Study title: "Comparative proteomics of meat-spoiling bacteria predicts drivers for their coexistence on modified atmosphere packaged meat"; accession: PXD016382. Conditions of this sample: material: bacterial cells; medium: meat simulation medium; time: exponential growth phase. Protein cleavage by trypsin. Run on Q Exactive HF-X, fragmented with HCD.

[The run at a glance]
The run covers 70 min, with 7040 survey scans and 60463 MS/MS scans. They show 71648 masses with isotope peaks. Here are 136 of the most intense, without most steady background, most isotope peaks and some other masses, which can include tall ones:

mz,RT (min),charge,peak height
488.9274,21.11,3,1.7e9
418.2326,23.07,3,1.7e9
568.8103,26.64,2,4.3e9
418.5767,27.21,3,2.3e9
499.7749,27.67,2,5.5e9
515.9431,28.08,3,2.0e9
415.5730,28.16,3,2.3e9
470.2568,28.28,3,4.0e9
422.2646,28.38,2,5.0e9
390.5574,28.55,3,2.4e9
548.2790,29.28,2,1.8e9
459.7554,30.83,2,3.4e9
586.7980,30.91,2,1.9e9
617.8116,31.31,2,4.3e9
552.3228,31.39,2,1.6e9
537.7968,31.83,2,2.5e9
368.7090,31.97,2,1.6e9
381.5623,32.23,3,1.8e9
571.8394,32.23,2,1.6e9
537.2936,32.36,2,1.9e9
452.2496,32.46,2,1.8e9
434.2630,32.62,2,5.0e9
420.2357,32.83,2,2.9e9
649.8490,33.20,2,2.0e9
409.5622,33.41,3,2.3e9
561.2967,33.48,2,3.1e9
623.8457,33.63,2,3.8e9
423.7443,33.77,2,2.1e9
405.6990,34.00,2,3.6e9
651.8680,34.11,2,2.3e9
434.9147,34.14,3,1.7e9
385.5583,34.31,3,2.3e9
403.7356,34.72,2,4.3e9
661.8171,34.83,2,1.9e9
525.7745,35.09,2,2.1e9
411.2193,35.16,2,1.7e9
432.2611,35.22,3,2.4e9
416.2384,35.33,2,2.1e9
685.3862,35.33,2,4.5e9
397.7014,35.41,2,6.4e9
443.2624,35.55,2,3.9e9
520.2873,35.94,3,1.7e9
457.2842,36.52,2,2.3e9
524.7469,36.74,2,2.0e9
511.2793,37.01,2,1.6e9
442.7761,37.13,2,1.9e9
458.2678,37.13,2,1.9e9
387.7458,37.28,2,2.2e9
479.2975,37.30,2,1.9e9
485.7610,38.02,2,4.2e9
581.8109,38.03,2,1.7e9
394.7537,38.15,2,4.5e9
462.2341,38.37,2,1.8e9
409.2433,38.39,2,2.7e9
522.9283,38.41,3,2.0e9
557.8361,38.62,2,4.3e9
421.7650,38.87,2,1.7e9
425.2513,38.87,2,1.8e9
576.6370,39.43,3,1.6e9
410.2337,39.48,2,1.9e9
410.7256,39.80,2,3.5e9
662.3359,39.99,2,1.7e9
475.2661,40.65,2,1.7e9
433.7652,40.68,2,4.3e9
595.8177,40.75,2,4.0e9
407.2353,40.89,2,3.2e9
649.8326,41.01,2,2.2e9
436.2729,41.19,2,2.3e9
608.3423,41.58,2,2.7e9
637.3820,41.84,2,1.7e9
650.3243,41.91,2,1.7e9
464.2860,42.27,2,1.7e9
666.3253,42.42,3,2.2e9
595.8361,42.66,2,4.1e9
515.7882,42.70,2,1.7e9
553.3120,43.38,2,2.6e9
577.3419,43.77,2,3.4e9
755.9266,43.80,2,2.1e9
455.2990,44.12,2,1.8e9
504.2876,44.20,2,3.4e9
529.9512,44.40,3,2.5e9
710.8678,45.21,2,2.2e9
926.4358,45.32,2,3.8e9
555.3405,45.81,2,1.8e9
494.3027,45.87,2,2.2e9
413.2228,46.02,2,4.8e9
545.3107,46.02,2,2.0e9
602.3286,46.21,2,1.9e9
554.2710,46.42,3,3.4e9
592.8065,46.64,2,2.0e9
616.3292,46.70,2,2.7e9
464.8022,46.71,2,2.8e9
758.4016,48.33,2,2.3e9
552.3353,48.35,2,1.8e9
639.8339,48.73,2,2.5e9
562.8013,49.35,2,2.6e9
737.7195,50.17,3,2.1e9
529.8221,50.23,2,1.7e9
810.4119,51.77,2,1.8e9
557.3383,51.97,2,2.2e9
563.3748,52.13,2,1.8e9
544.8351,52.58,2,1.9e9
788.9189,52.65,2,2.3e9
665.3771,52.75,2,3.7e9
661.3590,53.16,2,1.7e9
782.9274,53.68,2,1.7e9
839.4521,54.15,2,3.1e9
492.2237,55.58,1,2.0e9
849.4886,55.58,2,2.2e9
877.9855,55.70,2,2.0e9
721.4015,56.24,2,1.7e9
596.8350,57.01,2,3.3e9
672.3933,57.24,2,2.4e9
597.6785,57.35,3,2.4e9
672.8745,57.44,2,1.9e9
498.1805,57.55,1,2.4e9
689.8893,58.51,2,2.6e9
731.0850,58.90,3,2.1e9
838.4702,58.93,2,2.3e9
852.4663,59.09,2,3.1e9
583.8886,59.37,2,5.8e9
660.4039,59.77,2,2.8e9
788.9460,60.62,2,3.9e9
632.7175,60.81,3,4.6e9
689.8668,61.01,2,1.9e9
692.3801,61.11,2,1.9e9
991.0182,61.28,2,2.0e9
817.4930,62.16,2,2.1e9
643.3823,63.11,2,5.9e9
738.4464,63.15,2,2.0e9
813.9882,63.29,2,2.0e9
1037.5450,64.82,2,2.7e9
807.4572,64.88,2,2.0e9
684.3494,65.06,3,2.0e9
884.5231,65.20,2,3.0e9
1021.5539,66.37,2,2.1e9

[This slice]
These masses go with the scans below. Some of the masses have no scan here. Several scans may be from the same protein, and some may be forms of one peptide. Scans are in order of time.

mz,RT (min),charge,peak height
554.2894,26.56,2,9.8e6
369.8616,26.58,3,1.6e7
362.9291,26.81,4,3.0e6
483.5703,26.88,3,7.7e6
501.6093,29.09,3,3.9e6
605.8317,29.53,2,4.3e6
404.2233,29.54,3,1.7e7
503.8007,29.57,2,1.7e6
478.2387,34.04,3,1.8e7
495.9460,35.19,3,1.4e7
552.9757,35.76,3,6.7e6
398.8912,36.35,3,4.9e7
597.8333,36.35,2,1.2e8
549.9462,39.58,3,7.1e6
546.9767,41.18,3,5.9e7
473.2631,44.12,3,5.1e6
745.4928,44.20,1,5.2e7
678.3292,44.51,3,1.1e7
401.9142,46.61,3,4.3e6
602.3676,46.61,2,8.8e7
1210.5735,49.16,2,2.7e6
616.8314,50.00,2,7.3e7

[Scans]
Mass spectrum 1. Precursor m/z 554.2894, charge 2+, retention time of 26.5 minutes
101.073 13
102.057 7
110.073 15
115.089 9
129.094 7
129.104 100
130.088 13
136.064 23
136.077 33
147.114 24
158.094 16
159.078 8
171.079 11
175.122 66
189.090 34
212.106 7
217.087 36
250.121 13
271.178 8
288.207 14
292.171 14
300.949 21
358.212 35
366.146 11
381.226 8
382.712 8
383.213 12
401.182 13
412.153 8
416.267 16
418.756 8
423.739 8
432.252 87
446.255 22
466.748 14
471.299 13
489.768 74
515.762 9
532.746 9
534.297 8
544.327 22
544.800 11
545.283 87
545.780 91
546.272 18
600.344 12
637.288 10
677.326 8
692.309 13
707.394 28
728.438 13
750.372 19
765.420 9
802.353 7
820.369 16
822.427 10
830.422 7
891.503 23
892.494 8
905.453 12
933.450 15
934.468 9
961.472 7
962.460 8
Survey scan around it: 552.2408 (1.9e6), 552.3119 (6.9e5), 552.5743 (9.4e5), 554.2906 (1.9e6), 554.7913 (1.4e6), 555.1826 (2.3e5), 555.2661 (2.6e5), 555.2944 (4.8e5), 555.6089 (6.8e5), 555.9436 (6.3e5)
Identified fragments: 175.122 (y1 +R), 288.207 (y2 +L), 416.267 (y3 +Q), 544.327 (y4 +Q), 707.394 (y5 +Y), 432.252 (y6++ +R), 489.768 (y7++ +D), 401.182 (b3 +EDR), 692.309 (b5 +YQ), 820.369 (b6 +Q), 933.450 (b7 +L), 158.094 (y1-NH3), 271.178 (y2-NH3), 423.739 (y6-NH3++), 802.353 (b6-H2O), 102.057 (a1), 217.087 (a2), 545.283 (parent-H2O++), 545.780 (parent-NH3++), 101.073 (immonium Q), 136.077 (immonium Y)
Match: EDRYQQLR (very strong, 99%)
Protein: Acetyl-coenzyme A carboxylase carboxyl transferase subunit alpha (accA, A0A1D2LE85)
Probable co-eluting peptide: SEYKELPNK [z=2] - 147.114 (y1), 358.212 (y3), 471.299 (y4), 600.344 (y5), 637.288 (b5), 728.438 (y6), 750.372 (b6), 891.503 (y7), 961.472 (b8)

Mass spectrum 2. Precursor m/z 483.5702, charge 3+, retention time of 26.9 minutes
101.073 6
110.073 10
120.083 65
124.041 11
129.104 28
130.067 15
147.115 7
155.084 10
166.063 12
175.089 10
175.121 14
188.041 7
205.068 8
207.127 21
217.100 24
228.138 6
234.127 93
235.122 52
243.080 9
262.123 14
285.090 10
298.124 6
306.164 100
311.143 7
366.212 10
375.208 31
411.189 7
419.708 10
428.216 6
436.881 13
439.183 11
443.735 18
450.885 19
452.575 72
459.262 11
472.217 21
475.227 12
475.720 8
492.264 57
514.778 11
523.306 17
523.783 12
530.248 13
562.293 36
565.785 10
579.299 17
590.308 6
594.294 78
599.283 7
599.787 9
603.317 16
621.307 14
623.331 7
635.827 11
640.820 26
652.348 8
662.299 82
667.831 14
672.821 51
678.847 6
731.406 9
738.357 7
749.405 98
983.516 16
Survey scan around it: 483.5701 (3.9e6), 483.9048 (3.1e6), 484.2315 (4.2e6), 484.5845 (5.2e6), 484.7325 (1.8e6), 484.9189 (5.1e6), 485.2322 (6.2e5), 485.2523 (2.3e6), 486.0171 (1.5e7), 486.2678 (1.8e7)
Identified fragments: 147.115 (y1 +K), 523.306 (y4 +GYR), 652.348 (y5 +E), 749.405 (y6 +P), 375.208 (y6++), 443.735 (y7++ +H), 983.516 (y8 +P), 492.264 (y8++), 565.785 (y9++ +M[Oxidation]), 594.294 (y10++ +G), 667.831 (y11++ +F), 262.123 (b2 +NF), 129.104 (y1-H2O), 562.293 (y10-CH4SO++), 635.827 (y11-CH4SO++), 234.127 (a2), 439.183 (int(GM[Oxidation]PH)), 110.073 (immonium H), 120.083 (immonium F)
Match: NFGM[Oxidation]PHPEGYRK (very strong, 99%)
Protein: Acetyl-coenzyme A carboxylase carboxyl transferase subunit alpha (accA, A0A1D2LE85)

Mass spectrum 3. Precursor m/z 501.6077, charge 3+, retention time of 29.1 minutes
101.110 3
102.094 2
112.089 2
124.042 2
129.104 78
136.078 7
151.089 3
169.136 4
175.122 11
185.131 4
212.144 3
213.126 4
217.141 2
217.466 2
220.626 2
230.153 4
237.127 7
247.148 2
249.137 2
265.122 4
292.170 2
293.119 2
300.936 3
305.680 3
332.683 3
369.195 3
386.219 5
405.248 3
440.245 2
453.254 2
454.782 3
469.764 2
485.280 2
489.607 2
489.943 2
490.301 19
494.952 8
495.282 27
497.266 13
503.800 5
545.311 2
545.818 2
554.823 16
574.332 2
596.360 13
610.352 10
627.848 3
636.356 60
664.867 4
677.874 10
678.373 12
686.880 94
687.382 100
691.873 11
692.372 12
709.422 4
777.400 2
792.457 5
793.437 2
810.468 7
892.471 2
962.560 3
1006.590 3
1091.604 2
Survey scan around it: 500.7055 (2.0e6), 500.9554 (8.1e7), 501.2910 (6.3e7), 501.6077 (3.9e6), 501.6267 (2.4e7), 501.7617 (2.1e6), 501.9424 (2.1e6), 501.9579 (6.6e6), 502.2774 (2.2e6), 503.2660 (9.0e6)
Identified fragments: 175.122 (y1 +R), 440.245 (y3 +HQ), 220.626 (y3++), 497.266 (y4 +G), 249.137 (y4++), 610.352 (y5 +I), 305.680 (y5++), 709.422 (y6 +V), 810.468 (y7 +T), 1006.590 (y9 +PV), 503.800 (y9++), 292.170 (b2 +YK), 892.471 (b8), 792.457 (y7-H2O), 793.437 (y7-NH3), 495.282 (y9-NH3++), 101.110 (immonium K), 112.089 (immonium R-NH3), 136.078 (immonium Y)
Match: YKGM[Oxidation]PVTVIGHQR picked at isotope +1 (strong, 90%)
Protein: Acetyl-coenzyme A carboxylase carboxyl transferase subunit alpha (accA, A0A1D2LE85)

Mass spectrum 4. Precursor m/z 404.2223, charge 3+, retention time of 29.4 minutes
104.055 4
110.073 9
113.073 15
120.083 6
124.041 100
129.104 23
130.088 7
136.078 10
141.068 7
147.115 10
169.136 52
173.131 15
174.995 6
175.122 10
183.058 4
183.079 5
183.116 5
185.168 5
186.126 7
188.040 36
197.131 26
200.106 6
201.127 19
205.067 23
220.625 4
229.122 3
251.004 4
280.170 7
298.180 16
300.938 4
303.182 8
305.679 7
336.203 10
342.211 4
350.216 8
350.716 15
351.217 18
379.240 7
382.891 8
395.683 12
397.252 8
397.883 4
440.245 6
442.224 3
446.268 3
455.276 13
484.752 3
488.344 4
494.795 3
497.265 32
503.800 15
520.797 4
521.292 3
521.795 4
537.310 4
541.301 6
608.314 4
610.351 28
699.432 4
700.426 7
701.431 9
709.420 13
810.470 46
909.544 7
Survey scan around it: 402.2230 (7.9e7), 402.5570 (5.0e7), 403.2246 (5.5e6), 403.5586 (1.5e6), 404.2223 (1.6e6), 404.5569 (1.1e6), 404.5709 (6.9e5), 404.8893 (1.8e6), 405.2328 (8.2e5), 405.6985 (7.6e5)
Identified fragments: 175.122 (y1 +R), 303.182 (y2 +Q), 440.245 (y3 +H), 220.625 (y3++), 497.265 (y4 +G), 610.351 (y5 +I), 305.679 (y5++), 709.420 (y6 +V), 810.470 (y7 +T), 909.544 (y8 +V), 455.276 (y8++), 503.800 (y9++ +P), 336.203 (y9+++), 205.067 (b2 +GM[Oxidation]), 446.268 (y8-H2O++), 494.795 (y9-H2O++), 141.068 (b2-CH4SO), 537.310 (b6-CH4SO), 382.891 (parent-CH4SO+++), 280.170 (int(PVT-H2O)), 298.180 (int(PVT)), 397.252 (int(PVTV)), 104.055 (immonium M), 110.073 (immonium H)
Match: GM[Oxidation]PVTVIGHQR (very strong, 99%)
Protein: Acetyl-coenzyme A carboxylase carboxyl transferase subunit alpha (accA, A0A1D2LE85)

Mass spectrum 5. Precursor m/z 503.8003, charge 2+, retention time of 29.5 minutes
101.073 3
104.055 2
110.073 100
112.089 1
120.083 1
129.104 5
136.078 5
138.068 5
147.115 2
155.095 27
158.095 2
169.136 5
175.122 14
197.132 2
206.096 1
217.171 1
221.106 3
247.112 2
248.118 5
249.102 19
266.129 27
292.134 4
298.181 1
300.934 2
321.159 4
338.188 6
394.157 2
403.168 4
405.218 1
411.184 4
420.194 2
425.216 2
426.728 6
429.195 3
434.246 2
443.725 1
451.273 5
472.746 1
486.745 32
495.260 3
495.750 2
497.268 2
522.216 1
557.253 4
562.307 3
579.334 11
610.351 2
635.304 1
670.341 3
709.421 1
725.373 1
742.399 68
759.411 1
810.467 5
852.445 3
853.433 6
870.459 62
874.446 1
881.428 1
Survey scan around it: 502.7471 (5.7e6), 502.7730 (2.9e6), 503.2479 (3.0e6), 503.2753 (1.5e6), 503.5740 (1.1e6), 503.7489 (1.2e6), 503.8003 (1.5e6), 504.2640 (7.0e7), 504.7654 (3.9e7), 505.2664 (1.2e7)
Against scan 4, this peptide measures about 204.06 Da lighter. The two peak together, so the shorter may have broken off the longer in the ion source. Recurring here: scan 4's y1, y4, y5, y6 and y7.
Identified fragments: 175.122 (y1 +R), 497.268 (y4 +GHQ), 610.351 (y5 +I), 709.421 (y6 +V), 810.467 (y7 +T), 197.132 (b2 +PV), 298.181 (b3 +T), 158.095 (y1-NH3), 169.136 (a2), 101.073 (immonium Q), 110.073 (immonium H), 112.089 (immonium R-NH3)
Match: PVTVIGHQR (weak, 60%)
Protein: Acetyl-coenzyme A carboxylase carboxyl transferase subunit alpha (accA, A0A1D2LE85), if the peptide is right

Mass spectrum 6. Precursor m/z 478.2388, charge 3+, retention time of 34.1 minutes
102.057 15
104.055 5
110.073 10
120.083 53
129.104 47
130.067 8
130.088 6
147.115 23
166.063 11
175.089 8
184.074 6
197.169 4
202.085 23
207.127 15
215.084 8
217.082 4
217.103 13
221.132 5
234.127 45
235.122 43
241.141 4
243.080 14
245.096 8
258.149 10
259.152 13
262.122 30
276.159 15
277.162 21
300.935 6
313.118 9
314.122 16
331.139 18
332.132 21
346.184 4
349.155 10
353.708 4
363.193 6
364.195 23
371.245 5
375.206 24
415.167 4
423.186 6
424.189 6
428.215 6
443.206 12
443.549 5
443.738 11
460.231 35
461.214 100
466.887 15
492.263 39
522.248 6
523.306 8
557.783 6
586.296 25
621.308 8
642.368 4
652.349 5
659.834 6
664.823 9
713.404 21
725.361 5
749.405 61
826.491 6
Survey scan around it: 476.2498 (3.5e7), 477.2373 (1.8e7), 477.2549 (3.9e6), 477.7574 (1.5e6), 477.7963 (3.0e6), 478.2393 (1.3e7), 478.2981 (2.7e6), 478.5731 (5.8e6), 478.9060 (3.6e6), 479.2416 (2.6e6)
Against scan 2, the neutral mass is about 15.99 Da lighter. Shared peaks include that scan's b2, y1, y4, y5, y6, y6++, y7++ and y8++. Moved by the same mass, divided by the ion's charge: that scan's y9++ to 557.783, y10++ to 586.296, y11++ to 659.834.
Identified fragments: 147.115 (y1 +K), 523.306 (y4 +GYR), 652.349 (y5 +E), 749.405 (y6 +P), 375.206 (y6++), 443.738 (y7++ +H), 492.263 (y8++ +P), 557.783 (y9++ +M), 586.296 (y10++ +G), 659.834 (y11++ +F), 262.122 (b2 +NF), 129.104 (y1-H2O), 130.088 (y1-NH3), 245.096 (b2-NH3), 234.127 (a2), 423.186 (int(GMPH)), 102.057 (immonium E), 104.055 (immonium M), 110.073 (immonium H), 120.083 (immonium F)
Match: NFGMPHPEGYRK (very strong, 99%)
Protein: Acetyl-coenzyme A carboxylase carboxyl transferase subunit alpha (accA, A0A1D2LE85)

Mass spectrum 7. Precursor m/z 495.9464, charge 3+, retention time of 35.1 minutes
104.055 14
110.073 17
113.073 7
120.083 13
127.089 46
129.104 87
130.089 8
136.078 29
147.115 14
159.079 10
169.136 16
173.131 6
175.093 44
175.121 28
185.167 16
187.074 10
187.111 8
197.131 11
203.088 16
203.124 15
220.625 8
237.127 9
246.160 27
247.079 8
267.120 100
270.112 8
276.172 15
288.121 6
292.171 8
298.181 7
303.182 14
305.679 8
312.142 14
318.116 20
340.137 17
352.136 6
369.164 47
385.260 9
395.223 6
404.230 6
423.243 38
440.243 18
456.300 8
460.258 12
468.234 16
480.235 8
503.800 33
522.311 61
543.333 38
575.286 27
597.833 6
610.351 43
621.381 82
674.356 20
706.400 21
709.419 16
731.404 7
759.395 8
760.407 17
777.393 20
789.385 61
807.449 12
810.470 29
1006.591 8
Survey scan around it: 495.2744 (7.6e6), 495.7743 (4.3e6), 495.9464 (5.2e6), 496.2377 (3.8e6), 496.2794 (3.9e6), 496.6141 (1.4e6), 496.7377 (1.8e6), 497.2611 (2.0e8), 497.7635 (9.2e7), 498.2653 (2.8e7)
Against scan 4, the neutral mass is about 275.17 Da heavier. Shared peaks include that scan's y2, y3, y3++, y5, y5++, y6, y7 and y9++. Moved by the same mass: that scan's b2 to 480.235 (b4 here).
Identified fragments: 175.121 (y1 +R), 303.182 (y2 +Q), 440.243 (y3 +H), 220.625 (y3++), 610.351 (y5 +IG), 305.679 (y5++), 709.419 (y6 +V), 810.470 (y7 +T), 1006.591 (y9 +PV), 503.800 (y9++), 597.833 (y11++ +GM), 292.171 (b2 +YK), 480.235 (b4 +GM), 759.395 (b7-H2O), 298.181 (int(PVT)), 104.055 (immonium M), 110.073 (immonium H), 136.078 (immonium Y)
Match: YKGMPVTVIGHQR (very strong, 99%)
Protein: Acetyl-coenzyme A carboxylase carboxyl transferase subunit alpha (accA, A0A1D2LE85)

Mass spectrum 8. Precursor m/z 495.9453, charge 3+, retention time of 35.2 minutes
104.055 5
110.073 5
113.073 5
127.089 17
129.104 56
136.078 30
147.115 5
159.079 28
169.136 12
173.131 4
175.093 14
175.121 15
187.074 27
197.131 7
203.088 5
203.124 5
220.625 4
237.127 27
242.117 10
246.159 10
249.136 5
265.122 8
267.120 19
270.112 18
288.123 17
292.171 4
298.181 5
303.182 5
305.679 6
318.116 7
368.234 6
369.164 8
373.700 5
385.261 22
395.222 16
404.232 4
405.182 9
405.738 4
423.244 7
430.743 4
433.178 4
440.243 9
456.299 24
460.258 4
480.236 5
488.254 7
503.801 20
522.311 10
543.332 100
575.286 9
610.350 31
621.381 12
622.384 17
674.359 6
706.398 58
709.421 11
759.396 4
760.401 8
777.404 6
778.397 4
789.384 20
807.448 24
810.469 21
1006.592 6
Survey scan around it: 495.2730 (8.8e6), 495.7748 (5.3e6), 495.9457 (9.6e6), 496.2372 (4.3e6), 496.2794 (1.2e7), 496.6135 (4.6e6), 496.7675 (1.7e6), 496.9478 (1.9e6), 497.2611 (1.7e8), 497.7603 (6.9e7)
Same precursor as scan 7 and at about the same time. The peaks in common include that scan's y3, y3++, y5, y5++, y6, y7, y9 and y9++.
Identified fragments: 175.121 (y1 +R), 303.182 (y2 +Q), 440.243 (y3 +H), 220.625 (y3++), 249.136 (y4++ +G), 610.350 (y5 +I), 305.679 (y5++), 709.421 (y6 +V), 810.469 (y7 +T), 405.738 (y7++), 1006.592 (y9 +PV), 503.801 (y9++), 292.171 (b2 +YK), 480.236 (b4 +GM), 777.404 (b7 +PVT), 759.396 (b7-H2O), 298.181 (int(PVT)), 104.055 (immonium M), 110.073 (immonium H), 136.078 (immonium Y)
Match: YKGMPVTVIGHQR (very strong, 99%)
Protein: Acetyl-coenzyme A carboxylase carboxyl transferase subunit alpha (accA, A0A1D2LE85)

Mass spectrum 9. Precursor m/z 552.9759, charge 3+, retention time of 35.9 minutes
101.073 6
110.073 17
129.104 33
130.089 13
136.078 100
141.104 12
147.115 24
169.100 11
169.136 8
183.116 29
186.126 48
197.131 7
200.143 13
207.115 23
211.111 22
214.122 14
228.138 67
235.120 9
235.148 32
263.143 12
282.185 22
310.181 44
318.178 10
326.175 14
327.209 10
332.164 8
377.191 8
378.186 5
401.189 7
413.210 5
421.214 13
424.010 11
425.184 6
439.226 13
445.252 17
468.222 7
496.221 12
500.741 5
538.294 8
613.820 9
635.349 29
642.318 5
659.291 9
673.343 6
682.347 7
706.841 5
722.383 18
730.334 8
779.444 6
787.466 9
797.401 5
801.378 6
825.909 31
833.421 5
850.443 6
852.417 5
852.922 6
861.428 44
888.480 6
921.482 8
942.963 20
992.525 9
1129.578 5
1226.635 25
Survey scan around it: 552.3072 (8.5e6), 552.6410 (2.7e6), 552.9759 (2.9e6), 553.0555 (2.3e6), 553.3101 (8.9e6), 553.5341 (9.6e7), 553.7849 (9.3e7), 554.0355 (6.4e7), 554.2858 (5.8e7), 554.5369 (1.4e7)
Identified fragments: none made
Match: no confident match

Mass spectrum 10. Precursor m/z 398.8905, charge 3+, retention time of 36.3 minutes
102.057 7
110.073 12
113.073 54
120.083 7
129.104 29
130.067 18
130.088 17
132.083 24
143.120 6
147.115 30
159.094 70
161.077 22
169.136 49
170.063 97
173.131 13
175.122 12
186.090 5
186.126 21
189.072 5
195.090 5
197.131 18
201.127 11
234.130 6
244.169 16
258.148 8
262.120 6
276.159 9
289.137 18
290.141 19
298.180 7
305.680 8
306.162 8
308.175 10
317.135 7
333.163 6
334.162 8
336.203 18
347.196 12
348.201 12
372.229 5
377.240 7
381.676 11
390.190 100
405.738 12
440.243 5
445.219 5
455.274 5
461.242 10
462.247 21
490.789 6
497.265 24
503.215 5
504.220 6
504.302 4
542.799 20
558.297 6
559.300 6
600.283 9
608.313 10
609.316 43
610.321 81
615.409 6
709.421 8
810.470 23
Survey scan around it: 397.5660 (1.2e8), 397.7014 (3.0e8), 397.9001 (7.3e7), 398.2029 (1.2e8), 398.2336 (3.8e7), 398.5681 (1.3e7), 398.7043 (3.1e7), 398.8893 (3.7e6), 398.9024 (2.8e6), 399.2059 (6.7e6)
Against scan 4, the neutral mass is about 16.00 Da lighter. The peaks in common include scan 4's y1, y3, y4, y5++, y6, y7, y8++ and y9+++. Shifted by that mass: that scan's b2 to 189.072.
Identified fragments: 175.122 (y1 +R), 440.243 (y3 +HQ), 497.265 (y4 +G), 305.680 (y5++ +I), 709.421 (y6 +V), 810.470 (y7 +T), 405.738 (y7++), 455.274 (y8++ +V), 336.203 (y9+++ +P), 189.072 (b2 +GM), 161.077 (a2), 110.073 (immonium H)
Match: GMPVTVIGHQR (strong, 90%)
Protein: Acetyl-coenzyme A carboxylase carboxyl transferase subunit alpha (accA, A0A1D2LE85)

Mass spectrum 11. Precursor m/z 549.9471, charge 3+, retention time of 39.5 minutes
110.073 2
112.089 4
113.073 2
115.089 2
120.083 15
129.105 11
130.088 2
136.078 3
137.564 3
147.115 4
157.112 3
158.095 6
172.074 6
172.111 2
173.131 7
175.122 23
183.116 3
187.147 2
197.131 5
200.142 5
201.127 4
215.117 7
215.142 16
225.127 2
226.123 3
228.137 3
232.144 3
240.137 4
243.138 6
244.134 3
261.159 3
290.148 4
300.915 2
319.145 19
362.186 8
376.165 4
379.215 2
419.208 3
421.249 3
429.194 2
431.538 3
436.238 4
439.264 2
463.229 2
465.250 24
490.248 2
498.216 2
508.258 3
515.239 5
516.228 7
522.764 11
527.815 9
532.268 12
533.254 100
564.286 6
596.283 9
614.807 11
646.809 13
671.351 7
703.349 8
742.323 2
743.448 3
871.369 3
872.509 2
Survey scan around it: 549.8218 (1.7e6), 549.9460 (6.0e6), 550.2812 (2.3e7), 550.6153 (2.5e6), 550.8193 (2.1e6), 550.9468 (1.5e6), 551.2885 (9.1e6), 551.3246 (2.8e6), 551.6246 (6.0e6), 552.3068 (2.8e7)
Identified fragments: 175.122 (y1 +R), 290.148 (y2 +D), 465.250 (y8++), 522.764 (y9++ +D), 596.283 (y10++ +M[Oxidation]), 646.809 (y11++ +T), 431.538 (y11+++), 703.349 (y12++ +L), 243.138 (b2 +EL), 157.112 (y1-H2O), 158.095 (y1-NH3), 671.351 (y5-NH3), 564.286 (y10-CH4SO++), 614.807 (y11-CH4SO++), 225.127 (b2-H2O), 439.264 (b4-H2O), 215.142 (a2), 112.089 (immonium R-NH3)
Match: ELLTM[Oxidation]DGPSLREDR (very strong, 99%)
Protein: Acetyl-coenzyme A carboxylase carboxyl transferase subunit alpha (accA, A0A1D2LE85)

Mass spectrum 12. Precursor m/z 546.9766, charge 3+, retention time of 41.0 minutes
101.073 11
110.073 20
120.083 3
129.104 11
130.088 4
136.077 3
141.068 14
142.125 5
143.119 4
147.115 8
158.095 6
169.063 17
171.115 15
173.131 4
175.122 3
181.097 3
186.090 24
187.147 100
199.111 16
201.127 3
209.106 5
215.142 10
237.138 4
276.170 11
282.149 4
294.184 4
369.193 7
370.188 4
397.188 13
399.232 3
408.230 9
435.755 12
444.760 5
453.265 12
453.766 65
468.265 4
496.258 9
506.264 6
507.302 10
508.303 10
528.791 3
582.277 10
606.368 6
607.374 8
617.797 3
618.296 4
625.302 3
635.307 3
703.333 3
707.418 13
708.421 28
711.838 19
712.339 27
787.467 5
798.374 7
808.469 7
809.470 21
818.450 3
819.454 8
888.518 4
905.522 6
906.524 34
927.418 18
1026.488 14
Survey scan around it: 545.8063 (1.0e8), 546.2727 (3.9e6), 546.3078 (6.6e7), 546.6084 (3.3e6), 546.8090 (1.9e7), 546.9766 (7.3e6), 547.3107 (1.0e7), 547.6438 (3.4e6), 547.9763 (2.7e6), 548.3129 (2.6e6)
Identified fragments: 147.115 (y1 +K), 187.147 (y3++ +LL), 787.467 (y7), 370.188 (b7++), 130.088 (y1-NH3), 625.302 (b12-NH3++), 110.073 (immonium H)
Match: KAAEAMHITSPELLK (strong, 85%)
Protein: Acetyl-coenzyme A carboxylase carboxyl transferase subunit alpha (accA, A0A1D2LE85)

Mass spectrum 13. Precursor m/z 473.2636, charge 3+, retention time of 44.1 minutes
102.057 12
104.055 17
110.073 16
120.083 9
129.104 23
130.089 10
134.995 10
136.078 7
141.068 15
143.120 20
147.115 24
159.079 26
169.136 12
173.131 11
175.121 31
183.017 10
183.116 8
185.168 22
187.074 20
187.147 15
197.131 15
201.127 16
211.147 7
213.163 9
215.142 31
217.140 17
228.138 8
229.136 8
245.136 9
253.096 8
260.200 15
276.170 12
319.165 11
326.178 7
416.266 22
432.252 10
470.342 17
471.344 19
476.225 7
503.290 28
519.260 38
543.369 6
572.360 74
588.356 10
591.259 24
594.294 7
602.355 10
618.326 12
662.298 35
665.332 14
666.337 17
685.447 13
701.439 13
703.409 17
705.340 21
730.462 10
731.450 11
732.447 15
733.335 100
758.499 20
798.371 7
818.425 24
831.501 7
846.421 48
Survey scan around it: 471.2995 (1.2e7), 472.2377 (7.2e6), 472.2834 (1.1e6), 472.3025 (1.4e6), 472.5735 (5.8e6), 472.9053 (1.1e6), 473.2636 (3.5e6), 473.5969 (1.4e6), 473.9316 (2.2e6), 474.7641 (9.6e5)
Identified fragments: 175.121 (y1 +R), 416.266 (y4 +GIA), 572.360 (y6 +VG), 685.447 (y7 +I), 591.259 (b5), 662.298 (b6 +A), 733.335 (b7 +A), 846.421 (b8 +I), 229.136 (y2-NH3), 705.340 (a7), 818.425 (a8), 228.138 (int(GGI)), 120.083 (immonium F)
Match: RFGDDAAIVGGIAR (very strong, 99%)
Protein: Acetyl-coenzyme A carboxylase carboxyl transferase subunit alpha (accA, A0A1D2LE85)

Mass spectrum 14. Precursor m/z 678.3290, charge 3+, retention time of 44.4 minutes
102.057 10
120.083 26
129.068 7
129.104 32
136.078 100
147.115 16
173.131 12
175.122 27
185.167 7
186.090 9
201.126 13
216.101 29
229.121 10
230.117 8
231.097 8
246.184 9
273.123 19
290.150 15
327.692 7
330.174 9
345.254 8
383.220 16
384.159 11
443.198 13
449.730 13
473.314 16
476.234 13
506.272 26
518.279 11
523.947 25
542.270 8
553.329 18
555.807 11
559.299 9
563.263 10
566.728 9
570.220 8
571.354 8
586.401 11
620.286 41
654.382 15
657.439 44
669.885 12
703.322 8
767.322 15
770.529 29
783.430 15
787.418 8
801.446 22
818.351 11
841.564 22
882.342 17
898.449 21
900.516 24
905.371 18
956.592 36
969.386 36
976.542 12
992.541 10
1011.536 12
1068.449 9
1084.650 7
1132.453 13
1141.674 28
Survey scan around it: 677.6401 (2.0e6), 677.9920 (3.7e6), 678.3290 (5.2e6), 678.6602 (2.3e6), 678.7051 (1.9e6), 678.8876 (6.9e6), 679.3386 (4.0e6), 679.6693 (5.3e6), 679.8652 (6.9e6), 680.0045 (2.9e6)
Identified fragments: 175.122 (y1 +R), 290.150 (y2 +D), 476.234 (y3 +W), 563.263 (y4 +S), 620.286 (y5 +G), 767.322 (y6 +M[Oxidation]), 384.159 (y6++), 882.342 (y7 +D), 969.386 (y8 +S), 1132.453 (y9 +Y), 566.728 (y9++), 201.126 (b2 +LS), 571.354 (b5 +KLE), 801.446 (b7 +TE), 900.516 (b8 +V), 273.123 (y2-NH3), 703.322 (y6-CH4SO), 818.351 (y7-CH4SO), 1068.449 (y9-CH4SO), 654.382 (b6-H2O), 783.430 (b7-H2O), 173.131 (a2), 229.121 (int(EV)), 102.057 (immonium E), 136.078 (immonium Y)
Match: LSKLETEVYSDM[Oxidation]GSWDR picked at isotope +1 (very strong, 99%)
Protein: Acetyl-coenzyme A carboxylase carboxyl transferase subunit alpha (accA, A0A1D2LE85)

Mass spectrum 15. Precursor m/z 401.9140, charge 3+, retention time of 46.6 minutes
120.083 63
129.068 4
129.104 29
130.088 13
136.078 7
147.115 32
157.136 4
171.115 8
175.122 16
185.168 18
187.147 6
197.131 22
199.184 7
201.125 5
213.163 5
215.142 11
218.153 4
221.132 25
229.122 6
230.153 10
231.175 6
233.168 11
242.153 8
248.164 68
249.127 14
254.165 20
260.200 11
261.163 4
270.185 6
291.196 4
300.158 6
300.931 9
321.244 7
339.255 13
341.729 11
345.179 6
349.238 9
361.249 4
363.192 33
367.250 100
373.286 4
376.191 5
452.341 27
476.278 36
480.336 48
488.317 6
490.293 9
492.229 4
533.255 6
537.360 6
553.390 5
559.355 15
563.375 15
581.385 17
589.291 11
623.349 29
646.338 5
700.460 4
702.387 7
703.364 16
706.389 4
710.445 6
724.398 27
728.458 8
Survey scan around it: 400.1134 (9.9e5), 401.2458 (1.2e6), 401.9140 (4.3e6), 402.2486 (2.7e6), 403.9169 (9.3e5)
Identified fragments: 147.115 (y1 +K), 248.164 (y2 +T), 363.192 (y3 +D), 476.278 (y4 +I), 623.349 (y5 +F), 724.398 (y6 +T), 254.165 (b2 +RP), 367.250 (b3 +I), 480.336 (b4 +I), 581.385 (b5 +T), 291.196 (b5++), 728.458 (b6 +F), 129.104 (y1-H2O), 130.088 (y1-NH3), 230.153 (y2-H2O), 345.179 (y3-H2O), 706.389 (y6-H2O), 349.238 (b3-H2O), 175.122 (b3-H2O++), 563.375 (b5-H2O), 710.445 (b6-H2O), 339.255 (a3), 452.341 (a4), 553.390 (a5), 700.460 (a6), 187.147 (int(IT-CO)), 197.131 (int(IT-H2O)), 201.125 (int(ID-CO)), 215.142 (int(IT)), 221.132 (int(TF-CO)), 229.122 (int(ID)), 233.168 (int(FI-CO)), 249.127 (int(TF)), 261.163 (int(FI)), 376.191 (int(FID)), 120.083 (immonium F)
Match: RPIITFIDTK (very strong, 99%)
Protein: Acetyl-coenzyme A carboxylase carboxyl transferase subunit alpha (accA, A0A1D2LE85)

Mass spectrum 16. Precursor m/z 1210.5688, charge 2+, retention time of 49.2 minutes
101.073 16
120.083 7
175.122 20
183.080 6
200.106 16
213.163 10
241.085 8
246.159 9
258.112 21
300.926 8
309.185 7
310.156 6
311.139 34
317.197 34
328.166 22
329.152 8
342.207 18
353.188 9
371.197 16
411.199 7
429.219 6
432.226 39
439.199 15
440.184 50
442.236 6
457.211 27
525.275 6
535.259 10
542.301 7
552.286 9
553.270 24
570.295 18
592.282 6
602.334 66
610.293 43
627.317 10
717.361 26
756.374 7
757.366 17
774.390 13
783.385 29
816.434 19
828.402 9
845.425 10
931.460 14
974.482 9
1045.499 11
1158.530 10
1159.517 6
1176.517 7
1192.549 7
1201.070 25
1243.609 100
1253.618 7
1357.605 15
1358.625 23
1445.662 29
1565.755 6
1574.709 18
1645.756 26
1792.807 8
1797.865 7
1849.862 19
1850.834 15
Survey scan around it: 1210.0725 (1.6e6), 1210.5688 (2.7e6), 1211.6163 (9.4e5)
Identified fragments: 175.122 (y1 +R), 246.159 (y2 +A), 317.197 (y3 +A), 432.226 (y4 +D), 602.334 (y6 +GI), 717.361 (y7 +D), 816.434 (y8 +V), 931.460 (y9 +D), 1045.499 (y10 +N), 1243.609 (y12 +PT), 1358.625 (y13 +D), 1445.662 (y14 +S), 1574.709 (y15 +E), 1645.756 (y16 +A), 1792.807 (y17 +F), 1849.862 (y18 +G), 200.106 (b2 +QA), 328.166 (b3 +Q), 457.211 (b4 +E), 570.295 (b5 +L), 627.317 (b6 +G), 774.390 (b7 +F), 845.425 (b8 +A), 183.080 (b2-NH3), 310.156 (b3-H2O), 311.139 (b3-NH3), 439.199 (b4-H2O), 440.184 (b4-NH3), 552.286 (b5-H2O), 553.270 (b5-NH3), 610.293 (b6-NH3), 756.374 (b7-H2O), 757.366 (b7-NH3), 828.402 (b8-NH3), 1158.530 (b11-H2O), 1159.517 (b11-NH3), 1357.605 (b13-NH3), 101.073 (a1), 542.301 (a5), 1201.070 (parent-H2O++), 258.112 (int(QE)), 329.152 (int(AQE)), 353.188 (int(QEL-H2O)), 371.197 (int(QEL)), 442.236 (int(AQEL)), 120.083 (immonium F)
Match: QAQELGFAESDPTNDVDGIDAAR picked at isotope +1 (strong, 90%)
Protein: Homoserine dehydrogenase (hom, A0A1D2KIY0)

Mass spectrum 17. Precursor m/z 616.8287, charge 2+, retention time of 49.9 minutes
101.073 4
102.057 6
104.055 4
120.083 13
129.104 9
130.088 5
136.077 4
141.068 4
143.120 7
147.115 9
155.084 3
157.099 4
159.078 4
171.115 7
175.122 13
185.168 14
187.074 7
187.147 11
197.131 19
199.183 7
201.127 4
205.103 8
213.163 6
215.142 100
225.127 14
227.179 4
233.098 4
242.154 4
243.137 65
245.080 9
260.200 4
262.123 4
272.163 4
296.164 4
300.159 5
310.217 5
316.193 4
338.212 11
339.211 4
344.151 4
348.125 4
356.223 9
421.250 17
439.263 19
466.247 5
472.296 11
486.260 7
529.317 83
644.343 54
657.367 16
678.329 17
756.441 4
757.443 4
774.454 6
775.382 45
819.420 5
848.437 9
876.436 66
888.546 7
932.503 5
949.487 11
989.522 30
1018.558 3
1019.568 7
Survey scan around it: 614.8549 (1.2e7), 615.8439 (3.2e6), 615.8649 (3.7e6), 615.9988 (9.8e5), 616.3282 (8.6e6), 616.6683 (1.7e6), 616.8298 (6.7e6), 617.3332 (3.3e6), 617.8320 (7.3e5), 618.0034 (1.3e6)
Identified fragments: 175.122 (y1 +R), 472.296 (y4 +PSL), 529.317 (y5 +G), 644.343 (y6 +D), 775.382 (y7 +M), 876.436 (y8 +T), 989.522 (y9 +L), 243.137 (b2 +EL), 356.223 (b3 +L), 486.260 (y9-H2O++), 225.127 (b2-H2O), 338.212 (b3-H2O), 439.263 (b4-H2O), 102.057 (a1), 215.142 (a2), 155.084 (int(GP)), 199.183 (int(LL-CO)), 201.127 (int(SL)), 205.103 (int(TM-CO)), 227.179 (int(LL)), 233.098 (int(TM)), 348.125 (int(TMD)), 104.055 (immonium M)
Match: ELLTMDGPSLR picked at isotope +1 (very strong, 99%)
Protein: Acetyl-coenzyme A carboxylase carboxyl transferase subunit alpha (accA, A0A1D2LE85)

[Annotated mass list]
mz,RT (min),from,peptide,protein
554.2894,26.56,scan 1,EDRYQQLR,accA
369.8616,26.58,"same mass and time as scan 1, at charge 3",EDRYQQLR,accA
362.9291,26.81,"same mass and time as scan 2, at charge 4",NFGM[Oxidation]PHPEGYRK,accA
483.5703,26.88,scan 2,NFGM[Oxidation]PHPEGYRK,accA
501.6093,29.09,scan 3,YKGM[Oxidation]PVTVIGHQR picked at isotope +1,accA
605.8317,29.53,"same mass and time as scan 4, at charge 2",GM[Oxidation]PVTVIGHQR,accA
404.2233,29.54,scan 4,GM[Oxidation]PVTVIGHQR,accA
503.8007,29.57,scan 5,PVTVIGHQR (uncertain),"accA, if the peptide is right"
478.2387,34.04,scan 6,NFGMPHPEGYRK,accA
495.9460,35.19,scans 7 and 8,YKGMPVTVIGHQR,accA
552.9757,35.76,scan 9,not assigned,-
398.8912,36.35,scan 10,GMPVTVIGHQR,accA
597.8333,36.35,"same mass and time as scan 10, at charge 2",GMPVTVIGHQR,accA
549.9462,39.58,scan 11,ELLTM[Oxidation]DGPSLREDR,accA
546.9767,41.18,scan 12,KAAEAMHITSPELLK,accA
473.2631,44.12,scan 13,RFGDDAAIVGGIAR,accA
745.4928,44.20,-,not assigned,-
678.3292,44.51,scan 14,LSKLETEVYSDM[Oxidation]GSWDR picked at isotope +1,accA
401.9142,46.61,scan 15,RPIITFIDTK,accA
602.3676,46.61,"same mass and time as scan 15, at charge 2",RPIITFIDTK,accA
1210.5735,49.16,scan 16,QAQELGFAESDPTNDVDGIDAAR picked at isotope +1,hom
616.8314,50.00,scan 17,ELLTMDGPSLR picked at isotope +1,accA

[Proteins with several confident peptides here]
- Scans 1, 2, 3, 4, 6, 7, 8, 10, 11, 12, 13, 14, 15 and 17: 10 peptides of Acetyl-coenzyme A carboxylase carboxyl transferase subunit alpha (accA, A0A1D2LE85). These scans cover residues 43-59, 90-116, 127-138, 151-160, 242-256 and 292-310 of its 318 residues. Scan 5 may belong here too.